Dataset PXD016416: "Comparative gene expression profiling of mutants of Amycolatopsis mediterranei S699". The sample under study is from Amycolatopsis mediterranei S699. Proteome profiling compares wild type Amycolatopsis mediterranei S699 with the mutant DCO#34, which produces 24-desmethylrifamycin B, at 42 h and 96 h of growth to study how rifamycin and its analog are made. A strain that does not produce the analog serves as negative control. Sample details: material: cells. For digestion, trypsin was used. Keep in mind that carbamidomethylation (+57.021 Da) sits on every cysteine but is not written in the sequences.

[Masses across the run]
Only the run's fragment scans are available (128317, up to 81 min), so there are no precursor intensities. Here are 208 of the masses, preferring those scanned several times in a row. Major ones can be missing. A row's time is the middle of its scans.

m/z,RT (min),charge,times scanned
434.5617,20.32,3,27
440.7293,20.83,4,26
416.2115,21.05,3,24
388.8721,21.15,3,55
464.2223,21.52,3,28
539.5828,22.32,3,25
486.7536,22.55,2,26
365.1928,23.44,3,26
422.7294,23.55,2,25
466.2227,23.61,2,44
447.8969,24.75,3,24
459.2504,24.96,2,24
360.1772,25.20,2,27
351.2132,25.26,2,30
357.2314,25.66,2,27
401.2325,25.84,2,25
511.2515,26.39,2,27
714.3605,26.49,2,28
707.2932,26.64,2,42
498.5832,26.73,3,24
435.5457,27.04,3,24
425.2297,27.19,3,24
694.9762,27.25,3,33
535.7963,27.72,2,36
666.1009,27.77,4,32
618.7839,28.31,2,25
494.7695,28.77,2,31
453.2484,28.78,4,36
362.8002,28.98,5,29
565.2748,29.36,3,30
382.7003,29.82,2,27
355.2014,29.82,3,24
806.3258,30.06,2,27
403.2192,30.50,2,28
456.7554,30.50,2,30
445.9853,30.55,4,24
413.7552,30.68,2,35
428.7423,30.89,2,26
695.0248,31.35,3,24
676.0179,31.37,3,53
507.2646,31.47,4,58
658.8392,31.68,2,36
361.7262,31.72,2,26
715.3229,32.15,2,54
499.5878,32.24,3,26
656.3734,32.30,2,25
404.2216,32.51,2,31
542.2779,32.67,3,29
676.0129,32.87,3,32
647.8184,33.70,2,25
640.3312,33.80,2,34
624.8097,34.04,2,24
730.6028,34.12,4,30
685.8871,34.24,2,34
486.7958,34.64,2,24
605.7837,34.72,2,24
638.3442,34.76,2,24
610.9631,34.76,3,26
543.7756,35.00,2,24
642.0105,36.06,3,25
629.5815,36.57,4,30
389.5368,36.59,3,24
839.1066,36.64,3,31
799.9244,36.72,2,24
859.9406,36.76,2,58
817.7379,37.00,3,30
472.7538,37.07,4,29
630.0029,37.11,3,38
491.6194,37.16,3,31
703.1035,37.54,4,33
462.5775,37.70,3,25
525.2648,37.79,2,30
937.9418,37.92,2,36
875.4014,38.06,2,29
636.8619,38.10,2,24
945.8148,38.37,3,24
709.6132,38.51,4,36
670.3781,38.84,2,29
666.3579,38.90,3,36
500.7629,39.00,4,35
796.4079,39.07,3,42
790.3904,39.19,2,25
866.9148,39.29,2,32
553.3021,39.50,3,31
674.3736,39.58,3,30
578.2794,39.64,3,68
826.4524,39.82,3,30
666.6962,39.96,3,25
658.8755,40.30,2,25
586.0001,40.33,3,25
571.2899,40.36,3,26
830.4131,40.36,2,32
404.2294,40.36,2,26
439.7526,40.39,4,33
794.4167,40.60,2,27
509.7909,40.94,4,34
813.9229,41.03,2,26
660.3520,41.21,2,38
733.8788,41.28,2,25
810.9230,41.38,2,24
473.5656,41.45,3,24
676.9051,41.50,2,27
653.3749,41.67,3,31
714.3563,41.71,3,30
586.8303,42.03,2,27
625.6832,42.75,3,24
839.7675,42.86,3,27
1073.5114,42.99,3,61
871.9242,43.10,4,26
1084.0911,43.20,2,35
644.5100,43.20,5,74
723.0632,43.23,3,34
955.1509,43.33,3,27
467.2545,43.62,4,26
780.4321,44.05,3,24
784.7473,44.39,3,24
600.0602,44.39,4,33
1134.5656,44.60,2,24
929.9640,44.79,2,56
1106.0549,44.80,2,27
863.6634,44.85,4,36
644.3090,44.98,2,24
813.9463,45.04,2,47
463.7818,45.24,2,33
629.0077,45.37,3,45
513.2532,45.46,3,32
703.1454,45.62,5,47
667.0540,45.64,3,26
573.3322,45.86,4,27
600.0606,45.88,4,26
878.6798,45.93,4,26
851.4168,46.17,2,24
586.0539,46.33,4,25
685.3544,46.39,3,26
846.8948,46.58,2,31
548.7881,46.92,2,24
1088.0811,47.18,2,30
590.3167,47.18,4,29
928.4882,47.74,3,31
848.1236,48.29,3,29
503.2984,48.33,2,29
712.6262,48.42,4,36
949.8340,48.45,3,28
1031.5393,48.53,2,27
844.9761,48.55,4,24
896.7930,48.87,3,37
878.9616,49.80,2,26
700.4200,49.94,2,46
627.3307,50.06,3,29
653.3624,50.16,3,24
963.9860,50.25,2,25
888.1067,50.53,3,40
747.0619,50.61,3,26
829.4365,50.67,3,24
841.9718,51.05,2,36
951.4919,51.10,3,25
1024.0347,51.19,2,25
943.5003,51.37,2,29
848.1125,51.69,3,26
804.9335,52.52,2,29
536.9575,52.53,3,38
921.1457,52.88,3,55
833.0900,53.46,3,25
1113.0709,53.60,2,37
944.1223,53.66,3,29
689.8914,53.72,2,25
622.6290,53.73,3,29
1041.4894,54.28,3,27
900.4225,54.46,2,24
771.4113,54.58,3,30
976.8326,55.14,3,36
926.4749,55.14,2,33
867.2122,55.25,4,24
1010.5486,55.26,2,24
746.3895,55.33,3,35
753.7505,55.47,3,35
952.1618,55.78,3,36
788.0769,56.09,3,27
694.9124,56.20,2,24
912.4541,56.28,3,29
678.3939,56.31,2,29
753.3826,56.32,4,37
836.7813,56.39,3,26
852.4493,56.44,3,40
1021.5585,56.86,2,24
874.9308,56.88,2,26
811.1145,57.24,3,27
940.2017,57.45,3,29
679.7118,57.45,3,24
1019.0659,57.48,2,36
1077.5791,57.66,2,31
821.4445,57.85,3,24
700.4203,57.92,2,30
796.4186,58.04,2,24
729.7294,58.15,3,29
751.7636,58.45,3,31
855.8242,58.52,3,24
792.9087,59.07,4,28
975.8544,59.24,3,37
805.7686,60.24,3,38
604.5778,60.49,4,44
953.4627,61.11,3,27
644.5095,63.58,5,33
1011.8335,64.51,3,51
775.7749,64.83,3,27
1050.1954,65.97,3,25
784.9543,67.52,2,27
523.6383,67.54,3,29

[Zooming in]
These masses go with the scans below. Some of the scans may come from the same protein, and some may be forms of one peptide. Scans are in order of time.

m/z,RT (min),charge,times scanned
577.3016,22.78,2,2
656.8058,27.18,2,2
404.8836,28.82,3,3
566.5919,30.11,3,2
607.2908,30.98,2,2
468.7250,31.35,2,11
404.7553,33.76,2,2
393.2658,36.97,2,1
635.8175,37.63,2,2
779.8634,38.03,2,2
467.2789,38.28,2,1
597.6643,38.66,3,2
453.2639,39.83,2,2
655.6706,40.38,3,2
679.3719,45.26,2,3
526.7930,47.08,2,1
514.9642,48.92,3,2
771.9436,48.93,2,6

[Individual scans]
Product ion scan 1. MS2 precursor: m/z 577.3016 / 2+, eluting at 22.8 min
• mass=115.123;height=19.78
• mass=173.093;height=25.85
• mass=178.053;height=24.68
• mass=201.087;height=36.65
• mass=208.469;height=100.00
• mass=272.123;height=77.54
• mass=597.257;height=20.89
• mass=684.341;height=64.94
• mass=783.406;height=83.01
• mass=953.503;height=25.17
Proposed sequence: AEAVVATHAER
Reliability: 0.90
Protein: ATP-dependent DNA helicase (RAM_04075, A0A9R0NRL6)
Explained peaks: 783.406 (y7); 272.123 (b3); 684.341 (y6); 201.087 (b2); 173.093 (a2); 953.503 (y9)

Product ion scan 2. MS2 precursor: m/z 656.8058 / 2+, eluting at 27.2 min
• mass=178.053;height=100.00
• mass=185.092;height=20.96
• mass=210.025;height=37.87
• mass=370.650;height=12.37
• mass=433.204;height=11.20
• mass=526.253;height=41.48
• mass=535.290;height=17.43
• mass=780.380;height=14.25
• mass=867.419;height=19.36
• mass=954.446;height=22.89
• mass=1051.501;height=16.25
Proposed sequence: SSSPSSSGTPSFGK
Reliability: 0.90
Protein: ATP-dependent DNA helicase (RAM_04075, A0A9R0NRL6)
Explained peaks: 526.253 (y11 2+); 954.446 (y10); 185.092 (int SP); 867.419 (y9); 535.290 (y5); 1051.501 (y11); 780.380 (y8); 433.204 (int TPSF)

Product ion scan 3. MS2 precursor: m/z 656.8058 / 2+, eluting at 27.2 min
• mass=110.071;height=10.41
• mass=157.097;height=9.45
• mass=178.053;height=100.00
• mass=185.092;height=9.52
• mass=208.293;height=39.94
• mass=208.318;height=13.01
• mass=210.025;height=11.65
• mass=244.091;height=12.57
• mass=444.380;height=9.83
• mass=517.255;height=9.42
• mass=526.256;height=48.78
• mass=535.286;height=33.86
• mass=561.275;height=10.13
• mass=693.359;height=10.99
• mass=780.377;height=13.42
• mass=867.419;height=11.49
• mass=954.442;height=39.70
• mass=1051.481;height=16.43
Same precursor as scan 2 and at about the same time. Shared peaks include scan 2's y5, y8, y9, y10 and y11 2+.
Proposed sequence: SSSPSSSGTPSFGK
Reliability: 0.90
Protein: ATP-dependent DNA helicase (RAM_04075, A0A9R0NRL6)
Explained peaks: 526.256 (y11 2+); 954.442 (y10); 535.286 (y5); 780.377 (y8); 244.091 (b3-H2O); 867.419 (y9); 693.359 (y7); 185.092 (int SP); 157.097 (int SP-CO); 517.255 (y11-H2O 2+)

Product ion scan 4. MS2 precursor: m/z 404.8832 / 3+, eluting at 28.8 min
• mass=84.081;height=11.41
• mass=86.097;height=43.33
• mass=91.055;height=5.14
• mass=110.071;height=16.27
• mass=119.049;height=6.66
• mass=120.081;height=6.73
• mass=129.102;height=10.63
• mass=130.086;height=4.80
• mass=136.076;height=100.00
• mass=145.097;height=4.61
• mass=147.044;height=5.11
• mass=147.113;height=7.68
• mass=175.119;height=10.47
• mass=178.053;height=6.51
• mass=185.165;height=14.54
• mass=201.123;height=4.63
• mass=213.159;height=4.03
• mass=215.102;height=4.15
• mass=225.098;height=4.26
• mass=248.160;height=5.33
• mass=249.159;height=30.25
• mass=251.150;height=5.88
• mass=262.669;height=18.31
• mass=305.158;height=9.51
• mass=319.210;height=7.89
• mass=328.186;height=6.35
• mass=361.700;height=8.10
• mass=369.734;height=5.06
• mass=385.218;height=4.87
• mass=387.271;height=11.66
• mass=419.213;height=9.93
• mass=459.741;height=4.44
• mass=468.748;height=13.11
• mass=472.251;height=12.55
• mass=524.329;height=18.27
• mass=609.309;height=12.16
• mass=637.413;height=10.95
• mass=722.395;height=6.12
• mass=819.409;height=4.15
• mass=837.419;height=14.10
Proposed sequence: YLVDIHSHTK
Reliability: 0.99
Protein: 2-oxoglutarate ferredoxin oxidoreductase subunit alpha (RAM_02775, A0A9R0NR10)
Explained peaks: 136.076 (Imm-Y); 86.097 (Imm-L/I); 249.159 (a2); 110.071 (Imm-H); 185.165 (int LV-CO); 837.419 (y7); 468.748 (y8 2+); 472.251 (y4); 609.309 (y5); 84.081 (Imm-K-NH3); 129.102 (y1-H2O); 419.213 (y7 2+); 305.158 (y5 2+); 361.700 (y6 2+); 147.113 (y1); 328.186 (int LVD); 722.395 (y6); 251.150 (int IH); 248.160 (y2); 385.218 (y3); 130.086 (y1-NH3); 459.741 (y8-H2O 2+); 225.098 (int HS); 819.409 (y7-H2O); 215.102 (int VD); 213.159 (int LV)

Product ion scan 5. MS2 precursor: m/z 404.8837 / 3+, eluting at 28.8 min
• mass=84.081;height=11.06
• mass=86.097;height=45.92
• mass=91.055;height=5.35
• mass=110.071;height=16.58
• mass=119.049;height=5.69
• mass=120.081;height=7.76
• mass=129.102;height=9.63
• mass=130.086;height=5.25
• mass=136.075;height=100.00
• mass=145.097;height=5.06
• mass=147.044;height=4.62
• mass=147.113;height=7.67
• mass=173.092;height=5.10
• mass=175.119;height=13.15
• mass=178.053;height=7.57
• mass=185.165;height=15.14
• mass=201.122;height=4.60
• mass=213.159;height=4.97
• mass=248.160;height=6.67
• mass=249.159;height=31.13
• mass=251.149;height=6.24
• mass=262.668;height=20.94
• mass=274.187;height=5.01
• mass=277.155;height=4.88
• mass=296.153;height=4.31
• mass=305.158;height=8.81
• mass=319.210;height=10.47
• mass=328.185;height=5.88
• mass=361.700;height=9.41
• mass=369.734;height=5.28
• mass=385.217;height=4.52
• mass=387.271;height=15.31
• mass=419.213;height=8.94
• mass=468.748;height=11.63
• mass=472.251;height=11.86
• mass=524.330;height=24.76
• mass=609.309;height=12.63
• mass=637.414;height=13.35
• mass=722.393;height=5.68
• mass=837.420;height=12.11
The same precursor as scan 4 and at about the same time. Recurring here: that scan's y4, y5, y5 2+, y6, y6 2+, y7, y7 2+ and y8 2+.
Proposed sequence: YLVDIHSHTK
Reliability: 0.99
Protein: 2-oxoglutarate ferredoxin oxidoreductase subunit alpha (RAM_02775, A0A9R0NR10)
Explained peaks: 136.075 (Imm-Y); 86.097 (Imm-L/I); 249.159 (a2); 110.071 (Imm-H); 185.165 (int LV-CO); 609.309 (y5); 837.420 (y7); 472.251 (y4); 468.748 (y8 2+); 84.081 (Imm-K-NH3); 129.102 (y1-H2O); 361.700 (y6 2+); 419.213 (y7 2+); 305.158 (y5 2+); 147.113 (y1); 248.160 (y2); 251.149 (int IH); 328.185 (int LVD); 722.393 (y6); 130.086 (y1-NH3); 213.159 (int LV); 277.155 (b2); 385.217 (y3); 296.153 (y5-H2O 2+)

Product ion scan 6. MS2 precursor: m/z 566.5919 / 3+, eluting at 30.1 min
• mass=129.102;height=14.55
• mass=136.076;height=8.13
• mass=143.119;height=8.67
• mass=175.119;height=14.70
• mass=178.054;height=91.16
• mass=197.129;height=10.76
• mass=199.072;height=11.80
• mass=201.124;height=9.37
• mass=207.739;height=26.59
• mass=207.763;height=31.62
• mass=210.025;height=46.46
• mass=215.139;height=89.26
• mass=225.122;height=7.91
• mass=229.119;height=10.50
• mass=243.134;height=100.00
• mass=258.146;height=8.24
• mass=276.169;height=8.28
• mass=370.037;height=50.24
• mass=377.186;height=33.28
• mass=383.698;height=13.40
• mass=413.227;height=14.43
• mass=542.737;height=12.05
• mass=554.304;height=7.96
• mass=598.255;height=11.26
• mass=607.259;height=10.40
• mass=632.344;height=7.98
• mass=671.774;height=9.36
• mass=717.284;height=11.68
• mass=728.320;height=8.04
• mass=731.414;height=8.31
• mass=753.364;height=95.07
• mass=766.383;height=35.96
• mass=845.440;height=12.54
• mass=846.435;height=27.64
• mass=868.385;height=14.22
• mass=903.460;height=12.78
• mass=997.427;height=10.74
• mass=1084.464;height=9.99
Proposed sequence: IELEESEDPQDHTR
Reliability: 0.99
Protein: ATP-dependent DNA helicase (RAM_04075, A0A9R0NRL6)
Explained peaks: 243.134 (b2); 753.364 (y6); 215.139 (a2); 377.186 (y6 2+); 175.119 (y1); 413.227 (y3); 868.385 (y7); 542.737 (y9 2+); 598.255 (y10-H2O 2+); 997.427 (y8); 607.259 (y10 2+); 1084.464 (y9); 671.774 (y11 2+); 276.169 (y2); 728.320 (y12 2+); 225.122 (b2-H2O)

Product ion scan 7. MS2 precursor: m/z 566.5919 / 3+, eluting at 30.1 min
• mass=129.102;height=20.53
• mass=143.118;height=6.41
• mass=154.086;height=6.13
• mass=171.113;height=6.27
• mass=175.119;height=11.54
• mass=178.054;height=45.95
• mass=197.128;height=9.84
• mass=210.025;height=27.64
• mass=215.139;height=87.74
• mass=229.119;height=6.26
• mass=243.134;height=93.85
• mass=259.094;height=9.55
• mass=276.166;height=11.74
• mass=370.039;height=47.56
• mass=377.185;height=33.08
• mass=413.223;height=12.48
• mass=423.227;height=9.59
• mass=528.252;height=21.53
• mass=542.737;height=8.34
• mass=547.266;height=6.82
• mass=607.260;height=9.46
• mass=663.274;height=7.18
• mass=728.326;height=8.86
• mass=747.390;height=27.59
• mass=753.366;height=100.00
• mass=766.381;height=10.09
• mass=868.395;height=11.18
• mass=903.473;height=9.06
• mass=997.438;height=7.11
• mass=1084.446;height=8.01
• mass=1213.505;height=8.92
Same precursor as scan 6 and at about the same time. Recurring here: scan 6's y3, y6, y6 2+, y7, y8, y9 2+, y10 2+ and y12 2+.
Proposed sequence: IELEESEDPQDHTR
Reliability: 0.99
Protein: ATP-dependent DNA helicase (RAM_04075, A0A9R0NRL6)
Explained peaks: 753.366 (y6); 243.134 (b2); 215.139 (a2); 377.185 (y6 2+); 528.252 (y4); 413.223 (y3); 276.166 (y2); 175.119 (y1); 868.395 (y7); 259.094 (int EE); 607.260 (y10 2+); 1213.505 (y10); 728.326 (y12 2+); 542.737 (y9 2+); 663.274 (y11-NH3 2+); 997.438 (y8)

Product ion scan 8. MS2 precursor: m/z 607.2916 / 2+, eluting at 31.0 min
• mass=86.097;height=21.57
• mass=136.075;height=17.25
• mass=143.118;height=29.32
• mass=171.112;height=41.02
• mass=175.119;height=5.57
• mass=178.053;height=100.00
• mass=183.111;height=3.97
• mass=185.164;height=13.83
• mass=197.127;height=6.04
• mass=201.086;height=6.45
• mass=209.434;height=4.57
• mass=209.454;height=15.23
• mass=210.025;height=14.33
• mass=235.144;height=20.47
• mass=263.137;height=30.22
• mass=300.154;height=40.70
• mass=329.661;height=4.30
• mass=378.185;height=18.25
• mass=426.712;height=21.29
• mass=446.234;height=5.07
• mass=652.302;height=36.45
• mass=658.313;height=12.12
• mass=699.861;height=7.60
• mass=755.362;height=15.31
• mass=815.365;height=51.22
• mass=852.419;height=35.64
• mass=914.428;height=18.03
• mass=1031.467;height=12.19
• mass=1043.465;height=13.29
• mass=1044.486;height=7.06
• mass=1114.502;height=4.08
Proposed sequence: VAEVYGEYQR
Reliability: 0.90
Protein: ATP-dependent DNA helicase (RAM_04075, A0A9R0NRL6)
Explained peaks: 815.365 (y6); 171.112 (b2); 300.154 (b3); 652.302 (y5); 143.118 (a2); 914.428 (y7); 136.075 (Imm-Y); 1043.465 (y8); 201.086 (int AE); 175.119 (y1); 1114.502 (y9)
Further peaks fit a co-eluting peptide: VYVPPPDAEAR (2+), giving 263.137 (b2); 446.234 (y4); 658.313 (y6); 755.362 (y7); 852.419 (y8)

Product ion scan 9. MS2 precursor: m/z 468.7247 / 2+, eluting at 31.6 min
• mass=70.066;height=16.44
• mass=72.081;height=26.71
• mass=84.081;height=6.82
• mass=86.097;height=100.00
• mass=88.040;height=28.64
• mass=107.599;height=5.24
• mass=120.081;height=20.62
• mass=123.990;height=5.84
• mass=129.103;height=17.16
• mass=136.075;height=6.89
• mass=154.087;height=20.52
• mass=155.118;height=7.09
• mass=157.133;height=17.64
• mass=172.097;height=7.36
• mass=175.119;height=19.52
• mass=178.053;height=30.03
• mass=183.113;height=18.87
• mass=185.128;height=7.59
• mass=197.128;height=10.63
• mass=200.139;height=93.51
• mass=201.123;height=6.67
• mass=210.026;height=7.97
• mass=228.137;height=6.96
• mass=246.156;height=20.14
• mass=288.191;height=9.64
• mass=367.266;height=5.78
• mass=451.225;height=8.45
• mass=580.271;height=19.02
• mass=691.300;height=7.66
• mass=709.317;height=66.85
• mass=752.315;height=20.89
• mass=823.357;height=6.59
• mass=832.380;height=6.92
Proposed sequence: NIEEFER
Reliability: 0.70
Alternative assignments: another sequence or form - 0.30
Protein: ATP-dependent DNA helicase (RAM_04075, A0A9R0NRL6), if the peptide is right
Explained peaks: 86.097 (Imm-L/I); 200.139 (a2); 709.317 (y5); 120.081 (Imm-F); 175.119 (y1); 580.271 (y4); 451.225 (y3); 691.300 (y5-H2O); 228.137 (b2)

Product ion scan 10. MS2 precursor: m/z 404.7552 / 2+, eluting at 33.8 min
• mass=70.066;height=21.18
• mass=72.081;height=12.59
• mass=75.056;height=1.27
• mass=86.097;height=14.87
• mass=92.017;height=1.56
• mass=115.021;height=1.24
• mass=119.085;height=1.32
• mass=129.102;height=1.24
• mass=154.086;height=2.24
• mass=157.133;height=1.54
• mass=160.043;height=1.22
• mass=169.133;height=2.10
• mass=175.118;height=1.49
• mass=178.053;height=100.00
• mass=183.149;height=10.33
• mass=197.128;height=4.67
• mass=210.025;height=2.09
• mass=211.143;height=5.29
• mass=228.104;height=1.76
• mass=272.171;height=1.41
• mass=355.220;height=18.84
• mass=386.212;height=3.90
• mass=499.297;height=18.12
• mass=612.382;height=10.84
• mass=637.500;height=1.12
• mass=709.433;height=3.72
Proposed sequence: VPLLNPR
Reliability: 0.99
Protein: ATP-dependent DNA helicase (RAM_04075, A0A9R0NRL6)
Explained peaks: 70.066 (Imm-P); 355.220 (y6 2+); 499.297 (y4); 86.097 (Imm-L/I); 72.081 (Imm-V); 612.382 (y5); 183.149 (int PL-CO); 211.143 (int PL); 197.128 (b2); 386.212 (y3); 709.433 (y6); 169.133 (a2); 175.118 (y1); 272.171 (y2)

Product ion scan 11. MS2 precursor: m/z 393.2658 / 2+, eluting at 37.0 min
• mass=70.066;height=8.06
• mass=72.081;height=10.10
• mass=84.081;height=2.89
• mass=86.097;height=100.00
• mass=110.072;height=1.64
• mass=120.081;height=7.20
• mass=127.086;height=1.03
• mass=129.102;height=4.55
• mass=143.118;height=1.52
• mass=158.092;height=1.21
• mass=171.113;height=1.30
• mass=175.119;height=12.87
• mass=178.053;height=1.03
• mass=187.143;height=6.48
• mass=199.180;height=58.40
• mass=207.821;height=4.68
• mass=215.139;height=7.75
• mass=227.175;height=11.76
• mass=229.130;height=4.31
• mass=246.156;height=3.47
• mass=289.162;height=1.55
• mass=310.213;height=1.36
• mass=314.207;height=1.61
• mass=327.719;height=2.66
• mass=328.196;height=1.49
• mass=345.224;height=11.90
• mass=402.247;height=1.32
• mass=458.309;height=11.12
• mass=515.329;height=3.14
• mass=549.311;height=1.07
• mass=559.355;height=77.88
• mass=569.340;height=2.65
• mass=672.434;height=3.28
Proposed sequence: LITLVAR
Reliability: 0.99
Protein: ATP-dependent DNA helicase (RAM_04075, A0A9R0NRL6)
Explained peaks: 86.097 (Imm-L/I); 559.355 (y5); 199.180 (a2); 175.119 (y1); 345.224 (y3); 227.175 (b2); 458.309 (y4); 72.081 (Imm-V); 215.139 (int IT); 187.143 (int IT-CO); 229.130 (y2-NH3); 246.156 (y2); 672.434 (y6); 327.719 (y6-H2O 2+); 314.207 (int TLV); 143.118 (int VA-CO); 328.196 (y3-NH3); 310.213 (b3-H2O); 171.113 (int VA); 158.092 (y1-NH3)

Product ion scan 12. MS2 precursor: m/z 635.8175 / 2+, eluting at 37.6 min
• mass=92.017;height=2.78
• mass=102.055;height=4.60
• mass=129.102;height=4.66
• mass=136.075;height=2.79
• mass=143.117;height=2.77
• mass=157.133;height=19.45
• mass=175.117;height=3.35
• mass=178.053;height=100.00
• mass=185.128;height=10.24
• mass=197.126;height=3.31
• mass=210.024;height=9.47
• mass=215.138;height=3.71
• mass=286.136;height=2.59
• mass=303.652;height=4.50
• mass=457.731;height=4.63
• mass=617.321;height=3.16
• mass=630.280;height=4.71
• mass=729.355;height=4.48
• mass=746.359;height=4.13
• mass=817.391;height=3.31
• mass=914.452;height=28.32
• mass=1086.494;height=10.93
Proposed sequence: ALGDPAELAEER
Reliability: 0.99
Protein: ATP-dependent DNA helicase (RAM_04075, A0A9R0NRL6)
Explained peaks: 914.452 (y8); 157.133 (a2); 1086.494 (y10); 185.128 (b2); 457.731 (y8 2+); 102.055 (Imm-E); 746.359 (y6); 175.117 (y1); 817.391 (y7); 617.321 (y5); 286.136 (int LGD)

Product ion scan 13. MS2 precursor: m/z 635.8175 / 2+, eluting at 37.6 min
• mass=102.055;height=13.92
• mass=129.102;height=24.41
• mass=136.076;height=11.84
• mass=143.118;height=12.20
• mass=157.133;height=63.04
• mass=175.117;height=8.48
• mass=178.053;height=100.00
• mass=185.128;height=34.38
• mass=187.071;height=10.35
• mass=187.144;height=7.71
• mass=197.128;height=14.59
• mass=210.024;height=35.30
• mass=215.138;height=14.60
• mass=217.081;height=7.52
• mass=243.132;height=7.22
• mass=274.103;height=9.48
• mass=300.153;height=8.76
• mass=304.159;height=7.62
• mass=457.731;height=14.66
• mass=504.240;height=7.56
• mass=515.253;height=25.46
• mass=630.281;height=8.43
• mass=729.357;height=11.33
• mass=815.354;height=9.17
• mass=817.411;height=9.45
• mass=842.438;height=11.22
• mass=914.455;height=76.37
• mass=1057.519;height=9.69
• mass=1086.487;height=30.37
Same precursor as scan 12 and at about the same time. The peaks in common include that scan's b2, y1, y8, y8 2+ and y10.
Proposed sequence: ALGDPAELAEER
Reliability: 0.99
Protein: ATP-dependent DNA helicase (RAM_04075, A0A9R0NRL6)
Explained peaks: 914.455 (y8); 157.133 (a2); 185.128 (b2); 1086.487 (y10); 515.253 (y9 2+); 457.731 (y8 2+); 215.138 (int EL-CO); 102.055 (Imm-E); 817.411 (y7); 175.117 (y1); 304.159 (y2); 504.240 (y4); 243.132 (int EL)

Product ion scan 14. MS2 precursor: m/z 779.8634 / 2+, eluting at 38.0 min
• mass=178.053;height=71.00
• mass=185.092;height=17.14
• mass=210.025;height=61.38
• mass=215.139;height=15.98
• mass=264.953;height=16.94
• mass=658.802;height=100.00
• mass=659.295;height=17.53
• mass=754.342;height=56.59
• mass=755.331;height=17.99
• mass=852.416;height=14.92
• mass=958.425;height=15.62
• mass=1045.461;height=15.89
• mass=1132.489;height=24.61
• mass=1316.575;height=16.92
Proposed sequence: LEPSSSGFGSFGSGSR
Reliability: 0.90
Protein: ATP-dependent DNA helicase (RAM_04075, A0A9R0NRL6)
Explained peaks: 754.342 (y8); 1132.489 (y12); 185.092 (int PS); 1316.575 (y14); 215.139 (a2); 1045.461 (y11); 958.425 (y10)

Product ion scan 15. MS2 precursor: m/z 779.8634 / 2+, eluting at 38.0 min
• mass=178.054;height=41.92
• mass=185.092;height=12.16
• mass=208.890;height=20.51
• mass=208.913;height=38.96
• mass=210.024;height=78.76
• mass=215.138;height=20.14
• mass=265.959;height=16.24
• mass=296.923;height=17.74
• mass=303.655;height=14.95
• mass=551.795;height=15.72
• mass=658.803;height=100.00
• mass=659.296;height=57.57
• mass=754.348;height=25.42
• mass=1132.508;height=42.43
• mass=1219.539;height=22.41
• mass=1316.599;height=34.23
Same precursor as scan 14 and at about the same time. Recurring here: that scan's y8, y12 and y14.
Proposed sequence: LEPSSSGFGSFGSGSR
Reliability: 0.90
Protein: ATP-dependent DNA helicase (RAM_04075, A0A9R0NRL6)
Explained peaks: 658.803 (y14 2+); 1132.508 (y12); 1316.599 (y14); 754.348 (y8); 1219.539 (y13); 215.138 (a2); 185.092 (int PS)

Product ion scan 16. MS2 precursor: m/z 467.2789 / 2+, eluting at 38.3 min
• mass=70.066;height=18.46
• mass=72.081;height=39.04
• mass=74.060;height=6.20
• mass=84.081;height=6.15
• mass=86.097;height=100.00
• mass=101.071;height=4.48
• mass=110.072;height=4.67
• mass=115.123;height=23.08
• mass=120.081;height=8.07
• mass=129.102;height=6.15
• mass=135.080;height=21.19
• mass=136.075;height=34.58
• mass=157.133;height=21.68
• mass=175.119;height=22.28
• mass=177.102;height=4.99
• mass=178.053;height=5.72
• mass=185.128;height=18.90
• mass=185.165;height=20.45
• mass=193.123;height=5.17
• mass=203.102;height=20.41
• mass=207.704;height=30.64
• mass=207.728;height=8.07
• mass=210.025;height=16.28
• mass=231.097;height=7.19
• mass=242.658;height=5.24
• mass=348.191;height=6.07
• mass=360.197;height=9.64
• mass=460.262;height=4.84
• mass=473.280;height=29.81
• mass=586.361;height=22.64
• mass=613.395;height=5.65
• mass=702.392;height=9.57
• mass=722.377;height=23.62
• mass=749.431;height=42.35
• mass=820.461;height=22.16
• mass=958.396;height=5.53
Proposed sequence: IAYLLGQR
Reliability: 0.99
Protein: ATP-dependent DNA helicase (RAM_04075, A0A9R0NRL6)
Explained peaks: 86.097 (Imm-L/I); 749.431 (y6); 136.075 (Imm-Y); 473.280 (y4); 586.361 (y5); 175.119 (y1); 820.461 (y7); 157.133 (a2); 185.128 (b2); 360.197 (y3); 348.191 (b3); 101.071 (Imm-Q)

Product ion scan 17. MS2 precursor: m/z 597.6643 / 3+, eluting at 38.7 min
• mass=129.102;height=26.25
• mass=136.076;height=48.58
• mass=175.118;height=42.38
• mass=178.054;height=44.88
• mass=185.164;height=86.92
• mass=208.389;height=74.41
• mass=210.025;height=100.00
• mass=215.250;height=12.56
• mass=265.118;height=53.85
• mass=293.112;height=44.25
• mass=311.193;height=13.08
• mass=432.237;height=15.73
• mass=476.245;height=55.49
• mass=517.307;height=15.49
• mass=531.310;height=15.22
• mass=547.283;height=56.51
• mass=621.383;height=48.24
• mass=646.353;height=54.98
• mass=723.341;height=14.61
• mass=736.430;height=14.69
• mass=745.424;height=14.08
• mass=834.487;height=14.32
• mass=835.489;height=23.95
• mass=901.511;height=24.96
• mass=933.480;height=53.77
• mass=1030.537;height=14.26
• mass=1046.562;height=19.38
Proposed sequence: EAVTHAGGPLLVVAGAGSGK
Reliability: 0.90
Protein: ATP-dependent DNA helicase (RAM_04075, A0A9R0NRL6)
Explained peaks: 547.283 (y7); 476.245 (y6); 646.353 (y8); 933.480 (b10); 129.102 (y1-H2O); 1046.562 (b11); 723.341 (b8); 745.424 (y9)

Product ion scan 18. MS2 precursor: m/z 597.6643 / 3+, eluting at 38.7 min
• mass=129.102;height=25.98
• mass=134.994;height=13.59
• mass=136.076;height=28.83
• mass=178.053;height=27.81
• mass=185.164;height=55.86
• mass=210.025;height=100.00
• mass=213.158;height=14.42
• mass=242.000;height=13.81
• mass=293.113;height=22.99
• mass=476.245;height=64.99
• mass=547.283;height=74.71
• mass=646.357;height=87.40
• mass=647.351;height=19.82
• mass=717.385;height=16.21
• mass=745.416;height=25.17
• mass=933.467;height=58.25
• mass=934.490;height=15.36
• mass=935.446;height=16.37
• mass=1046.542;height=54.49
Same precursor as scan 17 and at about the same time. Shared peaks include scan 17's b10, b11, y6, y7, y8 and y9.
Proposed sequence: EAVTHAGGPLLVVAGAGSGK
Reliability: 0.90
Protein: ATP-dependent DNA helicase (RAM_04075, A0A9R0NRL6)
Explained peaks: 646.357 (y8); 547.283 (y7); 476.245 (y6); 933.467 (b10); 185.164 (int LV-CO); 1046.542 (b11); 129.102 (y1-H2O); 745.416 (y9); 213.158 (int LV)

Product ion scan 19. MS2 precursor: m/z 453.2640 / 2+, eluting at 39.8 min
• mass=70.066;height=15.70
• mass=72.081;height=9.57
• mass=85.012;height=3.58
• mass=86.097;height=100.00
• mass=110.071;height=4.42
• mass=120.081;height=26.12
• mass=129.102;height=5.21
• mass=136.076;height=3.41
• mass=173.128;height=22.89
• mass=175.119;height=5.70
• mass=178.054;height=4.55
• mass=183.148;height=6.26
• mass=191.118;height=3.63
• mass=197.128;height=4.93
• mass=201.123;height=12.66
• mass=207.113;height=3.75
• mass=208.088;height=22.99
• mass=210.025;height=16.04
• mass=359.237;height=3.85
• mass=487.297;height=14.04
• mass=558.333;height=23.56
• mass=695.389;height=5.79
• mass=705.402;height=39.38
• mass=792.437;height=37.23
Proposed sequence: ISFAQALR
Reliability: 0.99
Protein: ATP-dependent DNA helicase (RAM_04075, A0A9R0NRL6)
Explained peaks: 86.097 (Imm-L/I); 705.402 (y6); 792.437 (y7); 120.081 (Imm-F); 558.333 (y5); 173.128 (a2); 487.297 (y4); 201.123 (b2); 175.119 (y1); 359.237 (y3)

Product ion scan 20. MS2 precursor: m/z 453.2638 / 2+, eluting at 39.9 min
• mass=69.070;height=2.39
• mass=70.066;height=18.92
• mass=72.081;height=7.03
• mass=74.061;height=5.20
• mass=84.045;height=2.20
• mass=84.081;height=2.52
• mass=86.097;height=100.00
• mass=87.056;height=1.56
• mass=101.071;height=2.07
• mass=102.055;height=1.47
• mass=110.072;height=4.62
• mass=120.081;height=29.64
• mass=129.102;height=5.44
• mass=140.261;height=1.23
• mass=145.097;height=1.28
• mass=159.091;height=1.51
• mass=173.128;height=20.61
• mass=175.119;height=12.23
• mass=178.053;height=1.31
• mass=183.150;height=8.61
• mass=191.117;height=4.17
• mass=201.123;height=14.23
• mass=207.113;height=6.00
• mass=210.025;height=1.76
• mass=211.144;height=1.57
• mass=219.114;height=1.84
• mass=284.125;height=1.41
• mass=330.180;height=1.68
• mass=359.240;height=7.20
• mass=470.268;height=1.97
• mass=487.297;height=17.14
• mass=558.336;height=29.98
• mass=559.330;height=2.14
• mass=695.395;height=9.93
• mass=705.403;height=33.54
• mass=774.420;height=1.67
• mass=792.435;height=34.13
Same precursor as scan 19 and at about the same time. Shared peaks include scan 19's b2, y1, y3, y4, y5, y6 and y7.
Proposed sequence: ISFAQALR
Reliability: 0.99
Protein: ATP-dependent DNA helicase (RAM_04075, A0A9R0NRL6)
Explained peaks: 86.097 (Imm-L/I); 792.435 (y7); 705.403 (y6); 558.336 (y5); 120.081 (Imm-F); 173.128 (a2); 487.297 (y4); 201.123 (b2); 175.119 (y1); 359.240 (y3); 191.117 (int FA-CO); 84.045 (Imm-Q-NH3); 101.071 (Imm-Q); 470.268 (y4-NH3); 219.114 (int FA); 330.180 (b3-H2O); 774.420 (y7-H2O)

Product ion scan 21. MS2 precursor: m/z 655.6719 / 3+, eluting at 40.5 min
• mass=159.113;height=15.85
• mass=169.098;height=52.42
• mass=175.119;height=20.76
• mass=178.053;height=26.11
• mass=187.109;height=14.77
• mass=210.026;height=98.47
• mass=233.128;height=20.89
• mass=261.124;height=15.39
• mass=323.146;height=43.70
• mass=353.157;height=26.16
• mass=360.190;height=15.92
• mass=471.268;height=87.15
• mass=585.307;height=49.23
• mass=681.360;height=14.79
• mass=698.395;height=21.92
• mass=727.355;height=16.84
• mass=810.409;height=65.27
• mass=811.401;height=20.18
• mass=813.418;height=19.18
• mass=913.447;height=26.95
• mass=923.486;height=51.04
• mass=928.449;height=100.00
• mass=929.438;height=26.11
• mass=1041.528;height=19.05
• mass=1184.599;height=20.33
Proposed sequence: KPAAGGQAELLDDLNPAQR picked at isotope +1
Reliability: 0.90
Protein: ATP-dependent DNA helicase (RAM_04075, A0A9R0NRL6)
Explained peaks: 928.449 (y8); 471.268 (y4); 810.409 (b9); 169.098 (int PA); 923.486 (b10); 585.307 (y5); 698.395 (y6); 233.128 (b6-NH3 2+); 175.119 (y1); 813.418 (y7); 1041.528 (y9); 681.360 (b8)

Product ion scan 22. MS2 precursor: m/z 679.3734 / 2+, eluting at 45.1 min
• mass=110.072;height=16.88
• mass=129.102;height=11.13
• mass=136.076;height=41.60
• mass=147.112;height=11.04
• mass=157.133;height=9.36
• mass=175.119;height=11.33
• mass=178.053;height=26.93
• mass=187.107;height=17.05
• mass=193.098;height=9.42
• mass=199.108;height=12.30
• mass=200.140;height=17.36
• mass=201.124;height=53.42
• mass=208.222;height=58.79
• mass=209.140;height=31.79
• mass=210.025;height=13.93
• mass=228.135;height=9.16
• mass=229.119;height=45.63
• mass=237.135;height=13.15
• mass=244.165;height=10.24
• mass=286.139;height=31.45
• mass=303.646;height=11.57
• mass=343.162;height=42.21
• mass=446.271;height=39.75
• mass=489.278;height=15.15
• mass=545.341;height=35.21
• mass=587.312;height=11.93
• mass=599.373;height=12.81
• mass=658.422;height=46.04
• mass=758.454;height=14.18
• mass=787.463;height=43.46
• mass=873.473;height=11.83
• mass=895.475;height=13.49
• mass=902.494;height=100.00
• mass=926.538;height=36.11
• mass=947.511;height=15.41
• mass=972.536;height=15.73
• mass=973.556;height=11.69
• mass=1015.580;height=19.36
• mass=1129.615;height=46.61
Proposed sequence: VENLDELVTVAR
Reliability: 0.99
Protein: ATP-dependent DNA helicase (RAM_04075, A0A9R0NRL6)
Explained peaks: 902.494 (y8); 201.124 (a2); 1129.615 (y10); 658.422 (y6); 229.119 (b2); 787.463 (y7); 343.162 (b3); 446.271 (y4); 545.341 (y5); 1015.580 (y9); 200.140 (int NL-CO); 175.119 (y1); 228.135 (int NL)

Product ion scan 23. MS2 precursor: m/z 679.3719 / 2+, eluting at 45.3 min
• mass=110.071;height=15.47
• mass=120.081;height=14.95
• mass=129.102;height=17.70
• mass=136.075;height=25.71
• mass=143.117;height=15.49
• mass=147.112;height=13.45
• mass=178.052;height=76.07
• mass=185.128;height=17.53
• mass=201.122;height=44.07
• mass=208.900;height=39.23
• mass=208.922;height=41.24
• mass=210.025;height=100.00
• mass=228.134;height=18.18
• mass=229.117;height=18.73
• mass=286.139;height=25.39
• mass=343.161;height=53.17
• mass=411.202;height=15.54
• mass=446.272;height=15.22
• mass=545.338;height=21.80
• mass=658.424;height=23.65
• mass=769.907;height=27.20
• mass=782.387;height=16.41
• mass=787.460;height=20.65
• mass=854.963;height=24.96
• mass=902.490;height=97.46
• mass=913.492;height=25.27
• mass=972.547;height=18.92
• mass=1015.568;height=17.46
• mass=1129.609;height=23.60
Same precursor as scan 22 and at about the same time. Shared peaks include scan 22's b3, y4, y5, y6, y7, y8, y9 and y10.
Proposed sequence: VENLDELVTVAR
Reliability: 0.99
Protein: ATP-dependent DNA helicase (RAM_04075, A0A9R0NRL6)
Explained peaks: 902.490 (y8); 343.161 (b3); 201.122 (a2); 658.424 (y6); 1129.609 (y10); 545.338 (y5); 787.460 (y7); 229.117 (b2); 1015.568 (y9); 446.272 (y4)

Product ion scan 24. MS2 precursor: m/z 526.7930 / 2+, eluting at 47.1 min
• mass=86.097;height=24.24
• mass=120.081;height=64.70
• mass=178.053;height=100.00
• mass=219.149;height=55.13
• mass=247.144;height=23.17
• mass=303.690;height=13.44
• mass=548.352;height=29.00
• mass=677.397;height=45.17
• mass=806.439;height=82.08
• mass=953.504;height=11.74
Proposed sequence: VFEEIFIR
Reliability: 0.99
Protein: ATP-dependent DNA helicase (RAM_04075, A0A9R0NRL6)
Explained peaks: 806.439 (y6); 120.081 (Imm-F); 219.149 (a2); 677.397 (y5); 548.352 (y4); 86.097 (Imm-L/I); 247.144 (b2); 953.504 (y7)

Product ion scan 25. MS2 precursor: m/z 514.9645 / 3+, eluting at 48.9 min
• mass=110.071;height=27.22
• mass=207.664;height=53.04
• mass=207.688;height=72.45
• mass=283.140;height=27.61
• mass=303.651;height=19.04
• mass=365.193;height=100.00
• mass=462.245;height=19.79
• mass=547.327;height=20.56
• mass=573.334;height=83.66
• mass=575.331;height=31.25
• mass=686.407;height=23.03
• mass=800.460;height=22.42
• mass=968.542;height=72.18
Proposed sequence: HLNPLPANLGDILR
Reliability: 0.90
Protein: 2-oxoglutarate ferredoxin oxidoreductase subunit alpha (RAM_02775, A0A9R0NR10)
Explained peaks: 365.193 (b3); 573.334 (y5); 968.542 (y9); 575.331 (b5); 283.140 (int PAN); 110.071 (Imm-H); 800.460 (y7); 462.245 (b4)

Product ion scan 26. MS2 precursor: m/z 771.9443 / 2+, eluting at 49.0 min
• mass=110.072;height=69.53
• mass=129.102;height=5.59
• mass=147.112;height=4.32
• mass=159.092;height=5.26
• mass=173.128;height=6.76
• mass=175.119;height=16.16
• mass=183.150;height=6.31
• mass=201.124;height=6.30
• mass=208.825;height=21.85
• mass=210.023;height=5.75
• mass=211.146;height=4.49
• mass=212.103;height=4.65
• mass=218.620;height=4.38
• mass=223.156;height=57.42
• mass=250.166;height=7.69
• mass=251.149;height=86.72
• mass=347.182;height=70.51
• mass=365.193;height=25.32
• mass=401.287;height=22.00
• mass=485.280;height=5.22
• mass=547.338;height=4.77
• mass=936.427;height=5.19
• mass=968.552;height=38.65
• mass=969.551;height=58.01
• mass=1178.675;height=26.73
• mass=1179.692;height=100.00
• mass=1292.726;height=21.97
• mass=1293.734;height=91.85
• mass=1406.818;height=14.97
Proposed sequence: HLNPLPANLGDILR
Reliability: 0.90
Protein: 2-oxoglutarate ferredoxin oxidoreductase subunit alpha (RAM_02775, A0A9R0NR10)
Explained peaks: 251.149 (b2); 347.182 (b3-H2O); 110.072 (Imm-H); 223.156 (a2); 968.552 (y9); 1178.675 (y11); 365.193 (b3); 401.287 (y3); 1292.726 (y12); 175.119 (y1); 183.150 (int PL-CO); 212.103 (int NP); 211.146 (int PL)

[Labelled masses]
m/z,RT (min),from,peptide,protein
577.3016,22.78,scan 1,AEAVVATHAER,ATP-dependent DNA helicase (A0A9R0NRL6)
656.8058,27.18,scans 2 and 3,SSSPSSSGTPSFGK,ATP-dependent DNA helicase (A0A9R0NRL6)
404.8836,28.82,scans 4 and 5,YLVDIHSHTK,2-oxoglutarate ferredoxin oxidoreductase subunit alpha (A0A9R0NR10)
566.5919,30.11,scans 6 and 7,IELEESEDPQDHTR,ATP-dependent DNA helicase (A0A9R0NRL6)
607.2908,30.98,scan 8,VAEVYGEYQR,ATP-dependent DNA helicase (A0A9R0NRL6)
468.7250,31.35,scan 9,NIEEFER (uncertain),"ATP-dependent DNA helicase (A0A9R0NRL6), if the peptide is right"
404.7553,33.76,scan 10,VPLLNPR,ATP-dependent DNA helicase (A0A9R0NRL6)
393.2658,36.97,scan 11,LITLVAR,ATP-dependent DNA helicase (A0A9R0NRL6)
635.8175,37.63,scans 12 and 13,ALGDPAELAEER,ATP-dependent DNA helicase (A0A9R0NRL6)
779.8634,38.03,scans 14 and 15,LEPSSSGFGSFGSGSR,ATP-dependent DNA helicase (A0A9R0NRL6)
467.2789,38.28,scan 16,IAYLLGQR,ATP-dependent DNA helicase (A0A9R0NRL6)
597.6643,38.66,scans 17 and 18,EAVTHAGGPLLVVAGAGSGK,ATP-dependent DNA helicase (A0A9R0NRL6)
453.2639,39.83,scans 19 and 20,ISFAQALR,ATP-dependent DNA helicase (A0A9R0NRL6)
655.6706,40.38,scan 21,KPAAGGQAELLDDLNPAQR picked at isotope +1,ATP-dependent DNA helicase (A0A9R0NRL6)
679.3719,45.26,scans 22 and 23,VENLDELVTVAR,ATP-dependent DNA helicase (A0A9R0NRL6)
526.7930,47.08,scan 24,VFEEIFIR,ATP-dependent DNA helicase (A0A9R0NRL6)
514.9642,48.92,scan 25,HLNPLPANLGDILR,2-oxoglutarate ferredoxin oxidoreductase subunit alpha (A0A9R0NR10)
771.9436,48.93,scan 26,HLNPLPANLGDILR,2-oxoglutarate ferredoxin oxidoreductase subunit alpha (A0A9R0NR10)

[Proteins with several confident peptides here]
- Scans 1, 2, 3, 6, 7, 8, 10, 11, 12, 13, 14, 15, 16, 17, 18, 19, 20, 21, 22, 23 and 24: 14 peptides of ATP-dependent DNA helicase (RAM_04075, A0A9R0NRL6). These scans cover residues 15-53, 61-68, 140-146, 189-198, 390-397, 450-460, 463-470, 477-483, 523-548, 640-651, 701-716 and 730-743 of its 804 residues. Scan 9 may belong here too.
- Scans 4, 5, 25 and 26: 2 peptides of 2-oxoglutarate ferredoxin oxidoreductase subunit alpha (RAM_02775, A0A9R0NR10). These scans cover residues 568-581 and 604-613 of its 641 residues.